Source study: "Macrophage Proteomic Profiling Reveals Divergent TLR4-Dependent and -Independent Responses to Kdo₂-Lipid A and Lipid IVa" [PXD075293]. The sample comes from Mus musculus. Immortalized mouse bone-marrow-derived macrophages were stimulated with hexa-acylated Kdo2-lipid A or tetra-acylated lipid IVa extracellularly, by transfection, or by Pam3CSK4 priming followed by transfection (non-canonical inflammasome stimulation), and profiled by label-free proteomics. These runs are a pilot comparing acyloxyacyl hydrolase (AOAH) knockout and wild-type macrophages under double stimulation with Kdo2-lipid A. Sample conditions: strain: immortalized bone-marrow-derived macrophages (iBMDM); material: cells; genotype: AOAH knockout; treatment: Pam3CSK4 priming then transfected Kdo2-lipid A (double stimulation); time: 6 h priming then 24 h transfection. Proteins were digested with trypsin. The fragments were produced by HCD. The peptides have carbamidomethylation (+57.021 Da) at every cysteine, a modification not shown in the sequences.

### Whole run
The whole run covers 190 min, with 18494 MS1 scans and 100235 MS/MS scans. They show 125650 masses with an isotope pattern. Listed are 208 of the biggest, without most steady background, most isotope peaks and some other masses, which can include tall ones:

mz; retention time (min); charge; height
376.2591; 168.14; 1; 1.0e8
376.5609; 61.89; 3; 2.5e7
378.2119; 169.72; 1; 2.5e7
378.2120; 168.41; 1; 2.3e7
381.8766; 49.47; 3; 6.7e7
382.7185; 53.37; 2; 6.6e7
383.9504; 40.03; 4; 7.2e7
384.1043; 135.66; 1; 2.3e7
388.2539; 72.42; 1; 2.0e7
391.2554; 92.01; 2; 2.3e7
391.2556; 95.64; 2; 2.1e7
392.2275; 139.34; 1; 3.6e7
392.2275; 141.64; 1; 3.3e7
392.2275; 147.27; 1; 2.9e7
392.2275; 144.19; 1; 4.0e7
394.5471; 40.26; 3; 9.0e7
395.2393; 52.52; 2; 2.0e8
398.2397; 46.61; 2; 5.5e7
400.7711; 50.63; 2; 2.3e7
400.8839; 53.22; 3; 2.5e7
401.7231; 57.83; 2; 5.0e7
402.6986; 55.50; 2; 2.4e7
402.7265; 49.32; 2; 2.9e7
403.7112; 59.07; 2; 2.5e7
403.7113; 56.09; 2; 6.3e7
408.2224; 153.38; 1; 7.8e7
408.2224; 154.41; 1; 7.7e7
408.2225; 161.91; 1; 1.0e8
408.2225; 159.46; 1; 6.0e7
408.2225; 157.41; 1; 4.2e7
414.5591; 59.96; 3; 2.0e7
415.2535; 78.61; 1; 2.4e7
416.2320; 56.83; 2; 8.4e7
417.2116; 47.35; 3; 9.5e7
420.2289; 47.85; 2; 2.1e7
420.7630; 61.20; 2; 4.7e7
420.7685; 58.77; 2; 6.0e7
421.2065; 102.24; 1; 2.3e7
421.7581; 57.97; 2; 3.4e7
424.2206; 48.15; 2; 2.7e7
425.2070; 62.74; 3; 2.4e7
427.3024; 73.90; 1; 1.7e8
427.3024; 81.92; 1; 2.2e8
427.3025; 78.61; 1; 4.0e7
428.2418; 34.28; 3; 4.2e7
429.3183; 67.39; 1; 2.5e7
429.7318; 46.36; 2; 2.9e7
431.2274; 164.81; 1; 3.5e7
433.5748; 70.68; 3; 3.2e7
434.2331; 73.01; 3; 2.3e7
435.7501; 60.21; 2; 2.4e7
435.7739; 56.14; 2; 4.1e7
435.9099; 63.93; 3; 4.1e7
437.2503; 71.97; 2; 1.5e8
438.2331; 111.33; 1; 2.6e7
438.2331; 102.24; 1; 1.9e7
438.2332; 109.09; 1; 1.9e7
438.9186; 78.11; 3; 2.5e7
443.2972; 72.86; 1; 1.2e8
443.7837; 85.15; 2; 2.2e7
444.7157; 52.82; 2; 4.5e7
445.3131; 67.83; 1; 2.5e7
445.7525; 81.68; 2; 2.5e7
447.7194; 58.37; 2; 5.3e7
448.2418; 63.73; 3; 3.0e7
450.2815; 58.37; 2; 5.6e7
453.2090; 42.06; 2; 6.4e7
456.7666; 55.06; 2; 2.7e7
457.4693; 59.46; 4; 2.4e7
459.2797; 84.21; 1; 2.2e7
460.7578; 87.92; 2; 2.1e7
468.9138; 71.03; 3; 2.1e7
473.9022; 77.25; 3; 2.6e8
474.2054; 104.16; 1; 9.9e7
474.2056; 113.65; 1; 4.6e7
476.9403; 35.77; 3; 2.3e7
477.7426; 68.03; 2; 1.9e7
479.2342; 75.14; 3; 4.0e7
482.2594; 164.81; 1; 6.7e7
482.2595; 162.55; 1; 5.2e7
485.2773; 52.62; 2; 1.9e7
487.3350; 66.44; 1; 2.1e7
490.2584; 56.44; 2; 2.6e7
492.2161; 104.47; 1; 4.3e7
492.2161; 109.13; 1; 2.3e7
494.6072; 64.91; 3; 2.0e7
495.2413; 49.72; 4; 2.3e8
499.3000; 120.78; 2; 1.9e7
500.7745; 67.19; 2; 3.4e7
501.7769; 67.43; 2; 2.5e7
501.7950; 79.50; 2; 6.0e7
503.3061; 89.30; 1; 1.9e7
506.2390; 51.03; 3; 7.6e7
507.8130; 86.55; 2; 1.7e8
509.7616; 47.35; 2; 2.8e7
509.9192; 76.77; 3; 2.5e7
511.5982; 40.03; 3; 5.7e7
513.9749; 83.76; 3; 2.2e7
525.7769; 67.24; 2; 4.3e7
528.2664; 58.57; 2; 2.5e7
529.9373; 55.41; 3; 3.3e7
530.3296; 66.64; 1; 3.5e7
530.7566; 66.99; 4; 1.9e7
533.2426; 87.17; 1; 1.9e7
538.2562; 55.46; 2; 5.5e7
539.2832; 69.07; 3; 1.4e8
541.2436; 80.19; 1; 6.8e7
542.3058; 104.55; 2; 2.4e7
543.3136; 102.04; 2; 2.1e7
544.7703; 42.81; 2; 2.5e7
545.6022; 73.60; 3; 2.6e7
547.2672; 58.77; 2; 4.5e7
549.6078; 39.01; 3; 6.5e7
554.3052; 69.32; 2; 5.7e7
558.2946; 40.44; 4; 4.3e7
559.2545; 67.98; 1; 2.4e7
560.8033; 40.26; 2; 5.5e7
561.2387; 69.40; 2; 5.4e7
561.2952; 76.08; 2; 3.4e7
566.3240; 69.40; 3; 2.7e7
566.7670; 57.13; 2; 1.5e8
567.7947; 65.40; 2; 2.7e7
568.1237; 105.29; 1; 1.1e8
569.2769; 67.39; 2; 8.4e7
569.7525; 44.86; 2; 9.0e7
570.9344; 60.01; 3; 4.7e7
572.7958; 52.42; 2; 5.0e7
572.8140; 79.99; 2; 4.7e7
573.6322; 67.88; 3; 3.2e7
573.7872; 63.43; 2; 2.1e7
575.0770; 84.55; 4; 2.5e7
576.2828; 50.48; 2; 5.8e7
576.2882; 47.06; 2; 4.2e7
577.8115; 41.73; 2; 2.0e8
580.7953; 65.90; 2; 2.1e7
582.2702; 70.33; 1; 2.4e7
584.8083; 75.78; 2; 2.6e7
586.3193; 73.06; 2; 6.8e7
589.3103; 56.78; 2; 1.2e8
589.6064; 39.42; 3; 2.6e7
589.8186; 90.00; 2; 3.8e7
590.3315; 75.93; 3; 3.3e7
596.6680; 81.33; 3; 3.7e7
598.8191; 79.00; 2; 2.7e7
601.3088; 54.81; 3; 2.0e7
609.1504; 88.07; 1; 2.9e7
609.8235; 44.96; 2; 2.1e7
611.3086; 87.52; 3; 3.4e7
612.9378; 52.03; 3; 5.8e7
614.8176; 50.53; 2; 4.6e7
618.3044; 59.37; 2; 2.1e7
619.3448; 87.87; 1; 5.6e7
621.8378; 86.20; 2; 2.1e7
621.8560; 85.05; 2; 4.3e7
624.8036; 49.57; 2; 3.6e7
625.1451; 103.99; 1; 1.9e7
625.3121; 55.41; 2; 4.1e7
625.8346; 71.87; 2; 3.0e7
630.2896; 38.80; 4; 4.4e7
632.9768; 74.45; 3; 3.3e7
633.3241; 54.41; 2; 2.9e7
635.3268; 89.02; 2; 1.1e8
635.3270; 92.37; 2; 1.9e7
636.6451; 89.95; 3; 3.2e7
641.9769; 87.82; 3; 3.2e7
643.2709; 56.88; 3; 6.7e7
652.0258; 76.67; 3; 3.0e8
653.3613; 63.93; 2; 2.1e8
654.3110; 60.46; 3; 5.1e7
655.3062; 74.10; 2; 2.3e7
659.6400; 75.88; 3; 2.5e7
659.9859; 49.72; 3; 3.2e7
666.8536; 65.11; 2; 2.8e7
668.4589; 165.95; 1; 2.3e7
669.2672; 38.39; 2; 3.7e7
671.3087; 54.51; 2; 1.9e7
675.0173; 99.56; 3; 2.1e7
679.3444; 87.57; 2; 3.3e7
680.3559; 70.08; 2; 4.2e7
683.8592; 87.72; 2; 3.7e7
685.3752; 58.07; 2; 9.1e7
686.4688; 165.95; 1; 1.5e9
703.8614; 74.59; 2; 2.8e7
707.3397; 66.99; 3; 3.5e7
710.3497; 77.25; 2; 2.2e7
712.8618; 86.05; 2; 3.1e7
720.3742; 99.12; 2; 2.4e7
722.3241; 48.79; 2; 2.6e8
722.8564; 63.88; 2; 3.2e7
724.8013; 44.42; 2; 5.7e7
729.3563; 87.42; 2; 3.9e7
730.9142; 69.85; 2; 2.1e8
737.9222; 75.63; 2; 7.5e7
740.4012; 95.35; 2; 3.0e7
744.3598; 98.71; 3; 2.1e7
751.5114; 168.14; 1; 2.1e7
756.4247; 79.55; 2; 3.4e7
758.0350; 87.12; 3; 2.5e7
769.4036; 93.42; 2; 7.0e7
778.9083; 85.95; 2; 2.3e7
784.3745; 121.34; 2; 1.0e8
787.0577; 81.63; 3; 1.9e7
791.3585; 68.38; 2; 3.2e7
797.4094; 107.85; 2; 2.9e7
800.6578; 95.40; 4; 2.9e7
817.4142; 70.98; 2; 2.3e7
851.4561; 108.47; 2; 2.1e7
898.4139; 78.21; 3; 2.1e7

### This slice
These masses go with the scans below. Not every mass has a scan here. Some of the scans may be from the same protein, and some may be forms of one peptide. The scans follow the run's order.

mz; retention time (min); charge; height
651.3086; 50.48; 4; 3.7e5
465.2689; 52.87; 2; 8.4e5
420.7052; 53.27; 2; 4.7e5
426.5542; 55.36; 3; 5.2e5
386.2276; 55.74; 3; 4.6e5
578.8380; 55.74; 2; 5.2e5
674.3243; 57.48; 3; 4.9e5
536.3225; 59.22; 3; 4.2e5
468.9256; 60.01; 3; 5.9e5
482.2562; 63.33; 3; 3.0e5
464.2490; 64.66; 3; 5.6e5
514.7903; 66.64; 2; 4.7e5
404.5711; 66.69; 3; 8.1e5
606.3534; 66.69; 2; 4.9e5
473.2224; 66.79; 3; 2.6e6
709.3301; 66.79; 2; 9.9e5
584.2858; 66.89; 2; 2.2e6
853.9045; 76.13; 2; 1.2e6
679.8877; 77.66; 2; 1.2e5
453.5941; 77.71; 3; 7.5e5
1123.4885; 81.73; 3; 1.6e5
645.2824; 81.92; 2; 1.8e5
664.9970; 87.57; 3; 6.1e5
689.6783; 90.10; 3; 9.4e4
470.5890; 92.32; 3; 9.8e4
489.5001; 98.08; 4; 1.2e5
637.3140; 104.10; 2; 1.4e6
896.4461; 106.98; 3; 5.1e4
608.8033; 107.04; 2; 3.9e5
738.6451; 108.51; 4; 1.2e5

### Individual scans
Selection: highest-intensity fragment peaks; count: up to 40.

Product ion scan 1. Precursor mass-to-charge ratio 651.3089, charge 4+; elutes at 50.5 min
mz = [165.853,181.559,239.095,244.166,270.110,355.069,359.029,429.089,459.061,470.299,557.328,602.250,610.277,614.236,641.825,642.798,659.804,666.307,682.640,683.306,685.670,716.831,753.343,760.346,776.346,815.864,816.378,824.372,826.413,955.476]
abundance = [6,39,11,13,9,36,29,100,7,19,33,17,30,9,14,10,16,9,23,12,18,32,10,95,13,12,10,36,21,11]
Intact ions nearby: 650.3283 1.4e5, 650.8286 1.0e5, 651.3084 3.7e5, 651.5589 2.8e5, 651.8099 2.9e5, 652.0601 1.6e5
What it could be:
  KLEVSPGDEQSNVETREESDEPK [90%]
Explained peaks: y2 244.17, y10++ 610.28, y11++ 659.80, y12++ 716.83, y13++ 760.35, y14++ 824.37, y18+++ 682.64, b4 470.30, b5 557.33, b9 955.48, b12++ 642.80, y14-NH3++ 815.86, internal PGD 270.11

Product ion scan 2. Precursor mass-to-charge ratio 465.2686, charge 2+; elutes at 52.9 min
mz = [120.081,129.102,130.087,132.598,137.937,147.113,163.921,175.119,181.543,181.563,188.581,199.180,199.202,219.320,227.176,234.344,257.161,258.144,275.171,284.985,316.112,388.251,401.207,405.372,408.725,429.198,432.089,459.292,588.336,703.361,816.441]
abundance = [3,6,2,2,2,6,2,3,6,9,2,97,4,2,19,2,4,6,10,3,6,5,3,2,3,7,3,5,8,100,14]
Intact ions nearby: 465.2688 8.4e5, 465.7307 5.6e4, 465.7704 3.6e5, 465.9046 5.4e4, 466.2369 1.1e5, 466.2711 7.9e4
What it could be:
  LIDEAIQK [99%]
Explained peaks: y1 147.11, y2 275.17, y3 388.25, y4 459.29, y5 588.34, y6 703.36, y7 816.44, y7++ 408.73, b2 227.18, y1-H2O 129.10, y1-NH3 130.09, y2-H2O 257.16, y2-NH3 258.14, a2 199.18, internal DEA 316.11, internal IDEA 429.20

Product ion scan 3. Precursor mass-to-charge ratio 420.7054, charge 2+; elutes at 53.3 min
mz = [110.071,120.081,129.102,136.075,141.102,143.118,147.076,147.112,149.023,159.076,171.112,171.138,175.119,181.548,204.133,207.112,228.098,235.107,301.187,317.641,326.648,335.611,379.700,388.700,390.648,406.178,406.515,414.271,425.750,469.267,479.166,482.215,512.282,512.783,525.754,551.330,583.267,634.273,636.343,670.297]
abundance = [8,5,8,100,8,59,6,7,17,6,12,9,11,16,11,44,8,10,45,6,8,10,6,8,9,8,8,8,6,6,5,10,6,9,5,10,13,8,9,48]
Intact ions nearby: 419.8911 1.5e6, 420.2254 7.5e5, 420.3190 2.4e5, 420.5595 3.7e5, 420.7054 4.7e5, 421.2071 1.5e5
What it could be:
  GLSTCFR [95%]
Explained peaks: y1 175.12, y3 482.22, y4 583.27, y5 670.30, b2 171.11, y5-H2O++ 326.65, a2 143.12, F immonium 120.08

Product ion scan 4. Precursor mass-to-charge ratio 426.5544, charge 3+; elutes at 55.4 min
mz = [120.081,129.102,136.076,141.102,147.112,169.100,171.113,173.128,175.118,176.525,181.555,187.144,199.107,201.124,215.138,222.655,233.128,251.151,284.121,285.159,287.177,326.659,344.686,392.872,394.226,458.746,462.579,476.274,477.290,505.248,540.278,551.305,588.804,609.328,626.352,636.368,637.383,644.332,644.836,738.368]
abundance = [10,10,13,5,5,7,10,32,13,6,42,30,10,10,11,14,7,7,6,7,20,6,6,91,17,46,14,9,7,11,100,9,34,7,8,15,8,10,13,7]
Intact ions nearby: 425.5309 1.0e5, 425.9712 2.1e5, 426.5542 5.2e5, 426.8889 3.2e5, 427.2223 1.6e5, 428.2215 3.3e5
What it could be:
  TPYEVDELRR [99%]
Explained peaks: y1 175.12, y3++ 222.66, y4++ 287.18, y5++ 344.69, y6++ 394.23, y7++ 458.75, y8++ 540.28, y9++ 588.80, y9+++ 392.87, b2 199.11, a2 171.11, Y immonium 136.08

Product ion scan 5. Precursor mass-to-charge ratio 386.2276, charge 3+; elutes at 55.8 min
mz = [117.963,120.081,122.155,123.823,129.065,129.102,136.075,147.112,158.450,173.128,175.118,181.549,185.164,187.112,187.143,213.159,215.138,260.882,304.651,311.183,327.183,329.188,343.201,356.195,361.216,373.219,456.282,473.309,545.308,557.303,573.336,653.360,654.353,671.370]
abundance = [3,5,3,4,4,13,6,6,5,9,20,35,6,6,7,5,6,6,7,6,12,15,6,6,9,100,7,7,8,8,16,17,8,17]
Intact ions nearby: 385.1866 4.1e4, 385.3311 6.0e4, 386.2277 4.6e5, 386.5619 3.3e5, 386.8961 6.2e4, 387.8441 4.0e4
What it could be:
  KVDLQSLPTR [99%]
Explained peaks: y1 175.12, y3 373.22, y3++ 187.11, y5 573.34, b3 343.20, b4 456.28, b6 671.37, y3-NH3 356.20, b6-H2O 653.36, b6-NH3 654.35, b6-H2O++ 327.18

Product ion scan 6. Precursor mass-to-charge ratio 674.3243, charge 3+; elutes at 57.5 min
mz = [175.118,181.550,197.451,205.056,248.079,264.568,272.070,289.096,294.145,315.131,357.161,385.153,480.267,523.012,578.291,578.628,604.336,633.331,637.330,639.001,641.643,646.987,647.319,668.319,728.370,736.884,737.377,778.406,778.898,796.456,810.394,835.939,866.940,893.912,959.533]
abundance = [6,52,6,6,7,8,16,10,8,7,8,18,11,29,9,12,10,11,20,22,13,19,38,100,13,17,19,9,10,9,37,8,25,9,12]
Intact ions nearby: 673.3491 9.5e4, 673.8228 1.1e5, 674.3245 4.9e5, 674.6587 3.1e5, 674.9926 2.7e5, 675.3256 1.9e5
What it could be:
  QCIM[+15.9949]QANAEYHQSILAK [90%]
Explained peaks: y7 796.46, y8 959.53, y8++ 480.27, y11++ 637.33, y13++ 736.88, y14++ 810.39, y15++ 866.94, y15+++ 578.29, b2 289.10, y13-NH3++ 728.37, b2-NH3 272.07, b3-NH3 385.15, b15-NH3++ 893.91, precursor-H2O+++ 668.32, internal NAE 315.13, y15+++ iso1 578.63

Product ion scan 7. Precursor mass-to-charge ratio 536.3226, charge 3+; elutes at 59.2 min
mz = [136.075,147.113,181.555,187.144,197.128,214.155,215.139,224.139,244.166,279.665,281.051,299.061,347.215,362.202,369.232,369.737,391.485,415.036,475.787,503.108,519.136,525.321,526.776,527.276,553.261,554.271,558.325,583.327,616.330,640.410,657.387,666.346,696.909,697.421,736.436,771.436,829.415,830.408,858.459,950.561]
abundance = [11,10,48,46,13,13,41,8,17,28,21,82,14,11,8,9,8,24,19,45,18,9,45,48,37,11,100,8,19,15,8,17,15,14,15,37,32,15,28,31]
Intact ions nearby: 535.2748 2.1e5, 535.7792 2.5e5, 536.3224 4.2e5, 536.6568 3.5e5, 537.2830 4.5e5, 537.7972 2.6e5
What it could be:
  TLVKPTPVNVPVSQK [99%]
Explained peaks: y1 147.11, y3 362.20, y5 558.33, y5++ 279.67, y6 657.39, y7 771.44, y11++ 583.33, y13++ 696.91, b2 215.14, b6 640.41, b7++ 369.23, b9 950.56, b9++ 475.79, b10++ 525.32, b2-H2O 197.13, a2 187.14

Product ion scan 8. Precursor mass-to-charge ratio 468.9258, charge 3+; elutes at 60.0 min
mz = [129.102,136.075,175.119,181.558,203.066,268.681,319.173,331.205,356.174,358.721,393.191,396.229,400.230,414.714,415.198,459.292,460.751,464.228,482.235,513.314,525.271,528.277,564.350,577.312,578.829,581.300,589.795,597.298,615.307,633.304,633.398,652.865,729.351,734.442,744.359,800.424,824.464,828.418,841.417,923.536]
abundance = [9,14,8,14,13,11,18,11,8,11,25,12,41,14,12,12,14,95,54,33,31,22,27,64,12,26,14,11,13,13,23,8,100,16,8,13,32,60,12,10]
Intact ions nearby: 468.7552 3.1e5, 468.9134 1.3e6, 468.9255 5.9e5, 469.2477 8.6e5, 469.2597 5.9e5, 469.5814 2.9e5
What it could be:
  KPQPIPYVYGSR [99%]
Explained peaks: y1 175.12, y3 319.17, y4 482.24, y5 581.30, y6 744.36, y7 841.42, b5 564.35, b6++ 331.21, b7 824.46, b8 923.54, y4-H2O 464.23, Y immonium 136.08

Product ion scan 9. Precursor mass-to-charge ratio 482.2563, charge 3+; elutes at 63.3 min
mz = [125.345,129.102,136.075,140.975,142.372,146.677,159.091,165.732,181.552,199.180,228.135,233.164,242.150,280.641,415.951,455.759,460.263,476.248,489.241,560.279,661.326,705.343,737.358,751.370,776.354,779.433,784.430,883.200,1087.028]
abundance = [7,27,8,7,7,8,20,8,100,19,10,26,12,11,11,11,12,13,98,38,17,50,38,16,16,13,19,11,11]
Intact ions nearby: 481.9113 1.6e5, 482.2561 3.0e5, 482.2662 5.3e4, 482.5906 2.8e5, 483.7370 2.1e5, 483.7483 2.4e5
What it could be:
  KLQIWDTAGQER [85%]
  anything else [15%]
Explained peaks: y4 489.24, y5 560.28, y5++ 280.64, y6 661.33, y7 776.35, b6 784.43, b4-H2O++ 233.16, precursor-H2O+++ 476.25, W immonium 159.09

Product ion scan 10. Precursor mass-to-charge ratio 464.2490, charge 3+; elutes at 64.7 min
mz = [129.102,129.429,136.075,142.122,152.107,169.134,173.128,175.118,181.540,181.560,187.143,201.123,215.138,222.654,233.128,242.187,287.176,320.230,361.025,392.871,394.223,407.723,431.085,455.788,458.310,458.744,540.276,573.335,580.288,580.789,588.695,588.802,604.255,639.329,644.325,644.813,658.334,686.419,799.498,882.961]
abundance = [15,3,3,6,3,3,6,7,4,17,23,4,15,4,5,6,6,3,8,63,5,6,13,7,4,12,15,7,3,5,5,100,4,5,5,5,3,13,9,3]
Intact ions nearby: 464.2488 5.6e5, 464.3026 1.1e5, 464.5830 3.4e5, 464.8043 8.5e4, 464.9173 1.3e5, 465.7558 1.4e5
Relative to scan 4, the neutral mass is about 113.08 Da heavier. Recurring here: that scan's y1, y3++, y4++, y6++, y7++, y8++, y9++ and y9+++.
What it could be:
  LTPYEVDELRR [99%]
Explained peaks: y1 175.12, y3++ 222.65, y4++ 287.18, y6++ 394.22, y7++ 458.74, y8++ 540.28, y9++ 588.80, y9+++ 392.87, y10++ 639.33, b2 215.14, y9-NH3++ 580.29, a2 187.14, internal PYEVD 604.26, Y immonium 136.08, y9-NH3++ iso1 580.79

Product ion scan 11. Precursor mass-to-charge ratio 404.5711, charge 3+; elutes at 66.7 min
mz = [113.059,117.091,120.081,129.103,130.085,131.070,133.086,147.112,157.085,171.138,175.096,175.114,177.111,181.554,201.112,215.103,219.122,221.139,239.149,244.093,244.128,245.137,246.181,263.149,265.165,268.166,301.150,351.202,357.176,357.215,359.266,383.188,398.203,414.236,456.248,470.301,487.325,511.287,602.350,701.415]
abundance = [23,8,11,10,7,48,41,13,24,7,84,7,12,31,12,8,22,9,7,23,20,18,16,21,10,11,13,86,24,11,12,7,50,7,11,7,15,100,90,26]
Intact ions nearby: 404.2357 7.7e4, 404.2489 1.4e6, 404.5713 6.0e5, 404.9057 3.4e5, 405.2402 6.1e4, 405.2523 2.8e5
What it could be:
  KDPGLVDQLVK [99%]
Explained peaks: y1 147.11, y2 246.18, y3 359.27, y4 487.33, y5 602.35, y6 701.42, b2 244.13, b4 398.20, b5 511.29, y1-H2O 129.10, y1-NH3 130.09, y4-NH3 470.30, internal PGL 268.17, internal DQL 357.18, internal LVDQ 456.25

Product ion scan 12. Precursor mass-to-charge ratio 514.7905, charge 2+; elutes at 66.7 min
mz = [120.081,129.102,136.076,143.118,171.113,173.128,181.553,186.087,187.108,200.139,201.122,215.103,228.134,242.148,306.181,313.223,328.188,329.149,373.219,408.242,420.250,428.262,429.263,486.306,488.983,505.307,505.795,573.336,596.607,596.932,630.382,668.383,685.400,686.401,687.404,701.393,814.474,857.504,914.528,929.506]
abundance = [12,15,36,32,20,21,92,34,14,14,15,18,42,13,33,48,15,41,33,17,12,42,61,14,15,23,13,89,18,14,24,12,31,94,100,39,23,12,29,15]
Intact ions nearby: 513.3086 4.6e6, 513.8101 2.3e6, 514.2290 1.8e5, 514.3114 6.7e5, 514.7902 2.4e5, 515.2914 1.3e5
Relative to scan 5, this peptide measures about 128.09 Da lighter. The peaks in common include scan 5's y3 and y5. Shifted by that mass: that scan's b3 to 215.10 (b2 here), b4 to 328.19 (b3 here).
What it could be:
  VDLQSLPTR [99%]
Explained peaks: y3 373.22, y4 486.31, y5 573.34, y6 701.39, y7 814.47, y8 929.51, b2 215.10, b3 328.19, a2 187.11, precursor-H2O++ 505.80

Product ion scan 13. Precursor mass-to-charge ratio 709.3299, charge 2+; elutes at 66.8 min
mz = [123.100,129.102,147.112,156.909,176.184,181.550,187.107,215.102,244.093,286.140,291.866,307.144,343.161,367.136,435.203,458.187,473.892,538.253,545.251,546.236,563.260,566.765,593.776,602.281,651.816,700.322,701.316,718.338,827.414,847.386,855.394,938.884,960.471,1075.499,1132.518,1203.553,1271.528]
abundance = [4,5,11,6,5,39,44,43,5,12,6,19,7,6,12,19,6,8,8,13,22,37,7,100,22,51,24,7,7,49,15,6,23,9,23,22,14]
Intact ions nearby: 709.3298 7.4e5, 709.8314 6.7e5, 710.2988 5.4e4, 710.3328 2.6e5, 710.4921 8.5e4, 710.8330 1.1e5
What it could be:
  DVAGDIFHQQCK [99%]
Explained peaks: y1 147.11, y2 307.14, y3 435.20, y4 563.26, y5 700.32, y6 847.39, y7 960.47, y8 1075.50, y8++ 538.25, y9 1132.52, y9++ 566.77, y10 1203.55, y10++ 602.28, y11++ 651.82, b2 215.10, b3 286.14, b4 343.16, b5 458.19, b7 718.34, b8 855.39, y1-H2O 129.10, y4-H2O 545.25, y4-NH3 546.24, y10-NH3++ 593.78, a2 187.11, internal AGD 244.09

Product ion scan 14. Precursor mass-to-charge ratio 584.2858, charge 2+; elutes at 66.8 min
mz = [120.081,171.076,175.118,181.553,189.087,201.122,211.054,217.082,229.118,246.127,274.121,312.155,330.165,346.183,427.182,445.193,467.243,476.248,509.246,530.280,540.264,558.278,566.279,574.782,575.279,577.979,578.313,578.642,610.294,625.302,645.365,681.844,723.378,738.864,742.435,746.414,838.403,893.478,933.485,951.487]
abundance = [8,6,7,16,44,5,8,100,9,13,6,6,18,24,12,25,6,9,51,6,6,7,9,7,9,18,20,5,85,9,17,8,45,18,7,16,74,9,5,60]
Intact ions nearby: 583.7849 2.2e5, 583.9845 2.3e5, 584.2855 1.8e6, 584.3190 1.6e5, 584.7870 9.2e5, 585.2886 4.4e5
What it could be:
  SELDLTYGNR [99%]
Explained peaks: y1 175.12, y3 346.18, y4 509.25, y5 610.29, y6 723.38, y7 838.40, y8 951.49, y8++ 476.25, b2 217.08, b3 330.17, b4 445.19, b5 558.28, y8-H2O 933.49, y8-H2O++ 467.24, b3-H2O 312.16, b4-H2O 427.18, b5-H2O 540.26, a2 189.09, a5 530.28, precursor-H2O++ 575.28, internal LD-CO 201.12, internal LD 229.12

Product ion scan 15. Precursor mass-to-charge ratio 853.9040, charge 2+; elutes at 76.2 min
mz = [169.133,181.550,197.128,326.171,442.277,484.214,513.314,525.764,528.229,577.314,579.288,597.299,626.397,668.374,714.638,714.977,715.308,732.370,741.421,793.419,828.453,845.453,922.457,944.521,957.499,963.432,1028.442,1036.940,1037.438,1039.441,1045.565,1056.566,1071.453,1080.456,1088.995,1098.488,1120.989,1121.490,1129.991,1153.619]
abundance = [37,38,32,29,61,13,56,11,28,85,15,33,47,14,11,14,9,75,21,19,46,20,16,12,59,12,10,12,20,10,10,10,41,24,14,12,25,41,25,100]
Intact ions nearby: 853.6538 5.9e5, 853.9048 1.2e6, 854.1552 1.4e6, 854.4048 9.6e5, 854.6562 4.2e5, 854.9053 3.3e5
What it could be: unidentified
Part of the spectrum fits: SGTHTLPVEQGDM[+15.9949]QGHFSM[+15.9949]SVPVESDIAPVAR (4+), giving y4 442.28, b5 484.21, y5 513.31, b6 597.30, y6 626.40, y7 741.42, b8 793.42, y8 828.45, b9 922.46, y9 957.50, y10 1056.57, y11 1153.62

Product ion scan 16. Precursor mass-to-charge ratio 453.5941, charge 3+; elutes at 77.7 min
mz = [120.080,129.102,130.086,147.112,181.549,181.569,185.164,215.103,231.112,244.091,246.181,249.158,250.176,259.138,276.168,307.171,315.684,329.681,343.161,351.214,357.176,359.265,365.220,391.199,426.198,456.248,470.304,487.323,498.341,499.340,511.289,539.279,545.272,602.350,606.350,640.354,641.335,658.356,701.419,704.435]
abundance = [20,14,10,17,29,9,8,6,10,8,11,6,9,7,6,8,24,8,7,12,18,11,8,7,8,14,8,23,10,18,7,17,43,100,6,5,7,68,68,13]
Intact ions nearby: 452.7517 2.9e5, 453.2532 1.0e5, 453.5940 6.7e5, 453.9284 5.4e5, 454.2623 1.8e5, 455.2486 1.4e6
Against scan 11, this peptide measures about 147.07 Da heavier. Shared peaks include scan 11's y1, y2, y3, y4, y5 and y6. Shifted by that mass: that scan's b2 to 391.20 (b3 here), b4 to 545.27 (b5 here), b5 to 658.36 (b6 here).
What it could be:
  FKDPGLVDQLVK [99%]
Explained peaks: y1 147.11, y2 246.18, y3 359.27, y4 487.32, y5 602.35, y6 701.42, y6++ 351.21, y11++ 606.35, b2 276.17, b3 391.20, b5 545.27, b6 658.36, b6++ 329.68, y1-H2O 129.10, y1-NH3 130.09, b6-NH3 641.34, internal VD 215.10, internal DQ 244.09, internal VDQ 343.16, internal DQL 357.18, internal LVDQ 456.25, F immonium 120.08

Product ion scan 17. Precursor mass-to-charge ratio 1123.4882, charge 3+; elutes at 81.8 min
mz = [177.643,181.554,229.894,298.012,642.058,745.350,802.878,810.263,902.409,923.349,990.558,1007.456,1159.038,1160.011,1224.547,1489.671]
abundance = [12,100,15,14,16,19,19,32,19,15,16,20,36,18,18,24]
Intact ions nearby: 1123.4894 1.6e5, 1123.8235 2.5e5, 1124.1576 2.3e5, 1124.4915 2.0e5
What it could be:
  [+42.0106]-M[+15.9949]ESEQM[+15.9949]LEGQTQVAENPHSEYGLTDSVER [60%]
  anything else [40%]
Explained peaks: y13++ 745.35, y16++ 902.41, y21++ 1159.04, b6 810.26, b7 923.35, y18-NH3++ 1007.46

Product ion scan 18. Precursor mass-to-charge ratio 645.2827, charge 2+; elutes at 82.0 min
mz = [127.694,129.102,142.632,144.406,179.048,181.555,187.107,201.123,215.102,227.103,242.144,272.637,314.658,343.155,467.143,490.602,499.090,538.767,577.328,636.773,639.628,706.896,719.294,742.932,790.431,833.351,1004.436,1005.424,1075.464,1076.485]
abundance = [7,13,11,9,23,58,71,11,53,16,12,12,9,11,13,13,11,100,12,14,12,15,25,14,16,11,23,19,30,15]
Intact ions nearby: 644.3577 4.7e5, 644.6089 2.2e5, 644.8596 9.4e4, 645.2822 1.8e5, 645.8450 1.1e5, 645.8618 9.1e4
Compared with scan 13, the neutral mass is about 128.09 Da lighter. The peaks in common include scan 13's b2 and b4. Moved by the same mass: scan 13's y2 to 179.05 (y1 here), y6 to 719.29 (y5 here), y9 to 1004.44 (y8 here), y10 to 1075.46 (y9 here).
What it could be:
  DVAGDIFHQQC [99%]
Explained peaks: y1 179.05, y5 719.29, y8 1004.44, y9 1075.46, b2 215.10, b4 343.16, a2 187.11, precursor-NH3++ 636.77

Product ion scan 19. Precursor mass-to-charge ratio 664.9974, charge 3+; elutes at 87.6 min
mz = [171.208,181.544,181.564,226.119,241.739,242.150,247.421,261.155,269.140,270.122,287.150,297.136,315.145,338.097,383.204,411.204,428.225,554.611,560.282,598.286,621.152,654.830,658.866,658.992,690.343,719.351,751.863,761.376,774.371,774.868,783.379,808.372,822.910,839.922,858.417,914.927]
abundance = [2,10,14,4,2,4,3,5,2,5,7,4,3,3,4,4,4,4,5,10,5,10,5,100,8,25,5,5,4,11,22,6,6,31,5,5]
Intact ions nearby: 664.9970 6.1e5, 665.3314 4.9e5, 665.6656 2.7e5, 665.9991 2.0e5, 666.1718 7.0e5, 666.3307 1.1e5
What it could be:
  QWLQEIDRYASENVNK [99%]
Explained peaks: y2 261.16, y6 690.34, y7 761.38, y10++ 598.29, y11++ 654.83, y12++ 719.35, y13++ 783.38, y14++ 839.92, y14+++ 560.28, b2 315.15, b3 428.23, y13-H2O++ 774.37, y13-NH3++ 774.87, b2-H2O 297.14, b3-NH3 411.20, b13-H2O++ 808.37, b15-H2O++ 914.93, a2 287.15, precursor-H2O+++ 658.99, internal LQ 242.15

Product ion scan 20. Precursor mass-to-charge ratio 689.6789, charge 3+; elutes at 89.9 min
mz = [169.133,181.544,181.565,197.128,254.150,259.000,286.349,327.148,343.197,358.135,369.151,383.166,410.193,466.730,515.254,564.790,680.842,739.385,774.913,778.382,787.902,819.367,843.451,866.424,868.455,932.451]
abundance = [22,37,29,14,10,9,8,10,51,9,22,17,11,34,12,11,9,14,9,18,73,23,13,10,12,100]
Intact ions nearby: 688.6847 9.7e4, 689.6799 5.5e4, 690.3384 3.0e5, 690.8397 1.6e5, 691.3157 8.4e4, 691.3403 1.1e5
What it could be:
  TAYTPVLNQFPQELNM[+15.9949]GK [60%]
  anything else [40%]
Explained peaks: y8 932.45, y8++ 466.73, y15++ 866.42, y8-CH4SO 868.46

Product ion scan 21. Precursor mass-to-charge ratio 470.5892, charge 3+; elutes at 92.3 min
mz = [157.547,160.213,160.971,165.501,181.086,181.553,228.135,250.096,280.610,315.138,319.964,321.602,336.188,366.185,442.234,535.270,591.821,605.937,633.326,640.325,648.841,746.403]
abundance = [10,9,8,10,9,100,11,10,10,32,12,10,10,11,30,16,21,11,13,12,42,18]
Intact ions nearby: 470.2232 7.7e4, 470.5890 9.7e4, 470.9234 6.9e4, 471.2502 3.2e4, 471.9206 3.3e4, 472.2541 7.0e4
What it could be:
  INLWHLEITDR [99%]
Explained peaks: y5 633.33, y6 746.40, y7++ 442.23, y8++ 535.27, y9++ 591.82, y10++ 648.84, b2 228.14, y10-NH3++ 640.33

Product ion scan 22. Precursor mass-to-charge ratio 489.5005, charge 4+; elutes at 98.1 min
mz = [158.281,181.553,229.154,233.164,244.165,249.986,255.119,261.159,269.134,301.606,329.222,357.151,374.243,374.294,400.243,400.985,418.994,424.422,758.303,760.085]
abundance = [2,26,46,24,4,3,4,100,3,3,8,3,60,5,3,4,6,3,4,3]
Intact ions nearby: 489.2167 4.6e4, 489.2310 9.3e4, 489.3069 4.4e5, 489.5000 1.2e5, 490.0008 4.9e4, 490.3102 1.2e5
What it could be: no reliable match

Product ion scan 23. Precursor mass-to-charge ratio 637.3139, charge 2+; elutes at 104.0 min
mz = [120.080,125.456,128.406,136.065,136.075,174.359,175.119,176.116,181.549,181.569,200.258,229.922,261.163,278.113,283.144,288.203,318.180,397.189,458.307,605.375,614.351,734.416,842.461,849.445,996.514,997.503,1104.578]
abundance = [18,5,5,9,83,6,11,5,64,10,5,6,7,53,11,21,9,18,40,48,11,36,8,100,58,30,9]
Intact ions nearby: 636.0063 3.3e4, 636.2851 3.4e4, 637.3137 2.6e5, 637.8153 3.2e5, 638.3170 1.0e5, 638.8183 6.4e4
What it could be:
  GGYFDEFGIIR [99%]
Explained peaks: y1 175.12, y2 288.20, y4 458.31, y5 605.38, y6 734.42, y7 849.45, y8 996.51, b3 278.11, internal FGI 318.18, F immonium 120.08, Y immonium 136.08

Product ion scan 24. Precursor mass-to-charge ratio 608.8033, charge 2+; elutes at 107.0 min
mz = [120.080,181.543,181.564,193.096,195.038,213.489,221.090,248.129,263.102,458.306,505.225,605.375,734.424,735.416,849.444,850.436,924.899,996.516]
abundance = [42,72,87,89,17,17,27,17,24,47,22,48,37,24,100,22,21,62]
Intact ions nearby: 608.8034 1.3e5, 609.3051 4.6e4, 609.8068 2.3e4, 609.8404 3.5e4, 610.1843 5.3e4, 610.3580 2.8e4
Compared with scan 23, this peptide measures about 57.02 Da lighter. The peaks in common include scan 23's y4, y5, y6, y7 and y8. Shifted by that mass: that scan's b3 to 221.09 (b2 here).
What it could be:
  GYFDEFGIIR [99%]
Explained peaks: y4 458.31, y5 605.38, y6 734.42, y7 849.44, y8 996.52, b2 221.09, a2 193.10, internal FD 263.10, F immonium 120.08

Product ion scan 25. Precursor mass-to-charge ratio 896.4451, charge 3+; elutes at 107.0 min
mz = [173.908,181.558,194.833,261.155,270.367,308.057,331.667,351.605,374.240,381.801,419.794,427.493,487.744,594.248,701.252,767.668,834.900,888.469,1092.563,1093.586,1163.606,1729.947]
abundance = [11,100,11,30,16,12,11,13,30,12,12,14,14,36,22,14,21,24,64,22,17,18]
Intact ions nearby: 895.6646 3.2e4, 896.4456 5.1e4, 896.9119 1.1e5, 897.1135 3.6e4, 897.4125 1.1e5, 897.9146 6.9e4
What it could be: unknown

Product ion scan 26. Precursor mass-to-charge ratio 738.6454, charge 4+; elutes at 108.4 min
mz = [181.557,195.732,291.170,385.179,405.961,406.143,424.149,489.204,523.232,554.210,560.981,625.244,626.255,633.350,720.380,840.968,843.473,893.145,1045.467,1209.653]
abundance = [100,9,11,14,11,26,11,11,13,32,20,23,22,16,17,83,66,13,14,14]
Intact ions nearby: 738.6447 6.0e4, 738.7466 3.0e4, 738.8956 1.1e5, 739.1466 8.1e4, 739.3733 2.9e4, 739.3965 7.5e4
What it could be:
  EFM[+15.9949]PPGLQELIPFVKPAPIDQEPSKK [60%]
  anything else [40%]
Explained peaks: y11 1209.65, y15++ 840.97, y15+++ 560.98, y23+++ 843.47, b3 424.15, b9 1045.47, b3-H2O 406.14

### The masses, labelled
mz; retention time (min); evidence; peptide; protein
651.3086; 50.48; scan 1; KLEVSPGDEQSNVETREESDEPK; Gnl3
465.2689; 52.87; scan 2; LIDEAIQK; Sars1
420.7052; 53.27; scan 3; GLSTCFR; Sars1
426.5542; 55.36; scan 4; TPYEVDELRR; Ddx17
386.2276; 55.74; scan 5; KVDLQSLPTR; Dpy30
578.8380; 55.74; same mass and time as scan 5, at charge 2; KVDLQSLPTR; Dpy30
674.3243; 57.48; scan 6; QCIM[+15.9949]QANAEYHQSILAK; Pdcd6ip
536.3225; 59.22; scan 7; TLVKPTPVNVPVSQK; Pdcd6ip
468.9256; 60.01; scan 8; KPQPIPYVYGSR; G6pdx
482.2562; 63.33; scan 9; KLQIWDTAGQER; Rab1b (or a close relative)
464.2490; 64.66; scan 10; LTPYEVDELRR; Ddx17
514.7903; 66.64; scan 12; VDLQSLPTR; Dpy30
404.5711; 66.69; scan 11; KDPGLVDQLVK; Sars1
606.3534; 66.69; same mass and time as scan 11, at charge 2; KDPGLVDQLVK; Sars1
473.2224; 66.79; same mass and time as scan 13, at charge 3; DVAGDIFHQQCK; G6pdx
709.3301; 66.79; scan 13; DVAGDIFHQQCK; G6pdx
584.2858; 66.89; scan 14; SELDLTYGNR; G6pdx
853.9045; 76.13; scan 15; not assigned; -
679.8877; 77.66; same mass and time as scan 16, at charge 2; FKDPGLVDQLVK; Sars1
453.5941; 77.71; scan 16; FKDPGLVDQLVK; Sars1
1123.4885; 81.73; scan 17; [+42.0106]-M[+15.9949]ESEQM[+15.9949]LEGQTQVAENPHSEYGLTDSVER (uncertain); Dpy30, if the peptide is right
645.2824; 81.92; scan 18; DVAGDIFHQQC; G6pdx
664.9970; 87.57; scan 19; QWLQEIDRYASENVNK; Rab1b (or a close relative)
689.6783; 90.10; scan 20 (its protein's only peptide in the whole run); TAYTPVLNQFPQELNM[+15.9949]GK (uncertain); Unc13c, if the peptide is right (rests on one peptide)
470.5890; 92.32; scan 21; INLWHLEITDR; Ppp2r2a (or a close relative)
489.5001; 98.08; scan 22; not assigned; -
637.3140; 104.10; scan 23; GGYFDEFGIIR; G6pdx (or a close relative)
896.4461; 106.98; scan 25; not assigned; -
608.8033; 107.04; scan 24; GYFDEFGIIR; G6pdx (or a close relative)
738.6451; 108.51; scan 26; EFM[+15.9949]PPGLQELIPFVKPAPIDQEPSKK (uncertain); Sars1, if the peptide is right

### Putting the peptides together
- Scans 2, 3, 11 and 16: 4 peptides of Serine--tRNA ligase, cytoplasmic (Sars1, P26638). These scans cover residues 27-38, 109-116 and 296-302 of its 512 residues. Scan 26 may belong here too.
- Scans 4 and 10: 2 peptides of Probable ATP-dependent RNA helicase DDX17 (Ddx17, Q501J6). These scans cover residues 65-75 of its 650 residues.
- Scans 5 and 12: 2 peptides of Protein dpy-30 homolog (Dpy30, Q99LT0). These scans cover residues 45-54 of its 99 residues. Scan 17 may belong here too.
- Scans 6 and 7: 2 peptides of Programmed cell death 6-interacting protein (Pdcd6ip, Q9WU78). These scans cover residues 249-265 and 336-350 of its 869 residues.
- Scans 8, 13, 14, 18, 23 and 24: 6 peptides of Glucose-6-phosphate 1-dehydrogenase X (G6pdx, Q00612). These scans cover residues 247-257, 375-386, 418-427 and 476-487 of its 515 residues. 2 of the peptides could also come from a close relative.
- Scans 9 and 19: 2 peptides of Ras-related protein Rab-1B (Rab1b, Q9D1G1). These scans cover residues 58-69 and 101-116 of its 201 residues. Each could also come from a close relative.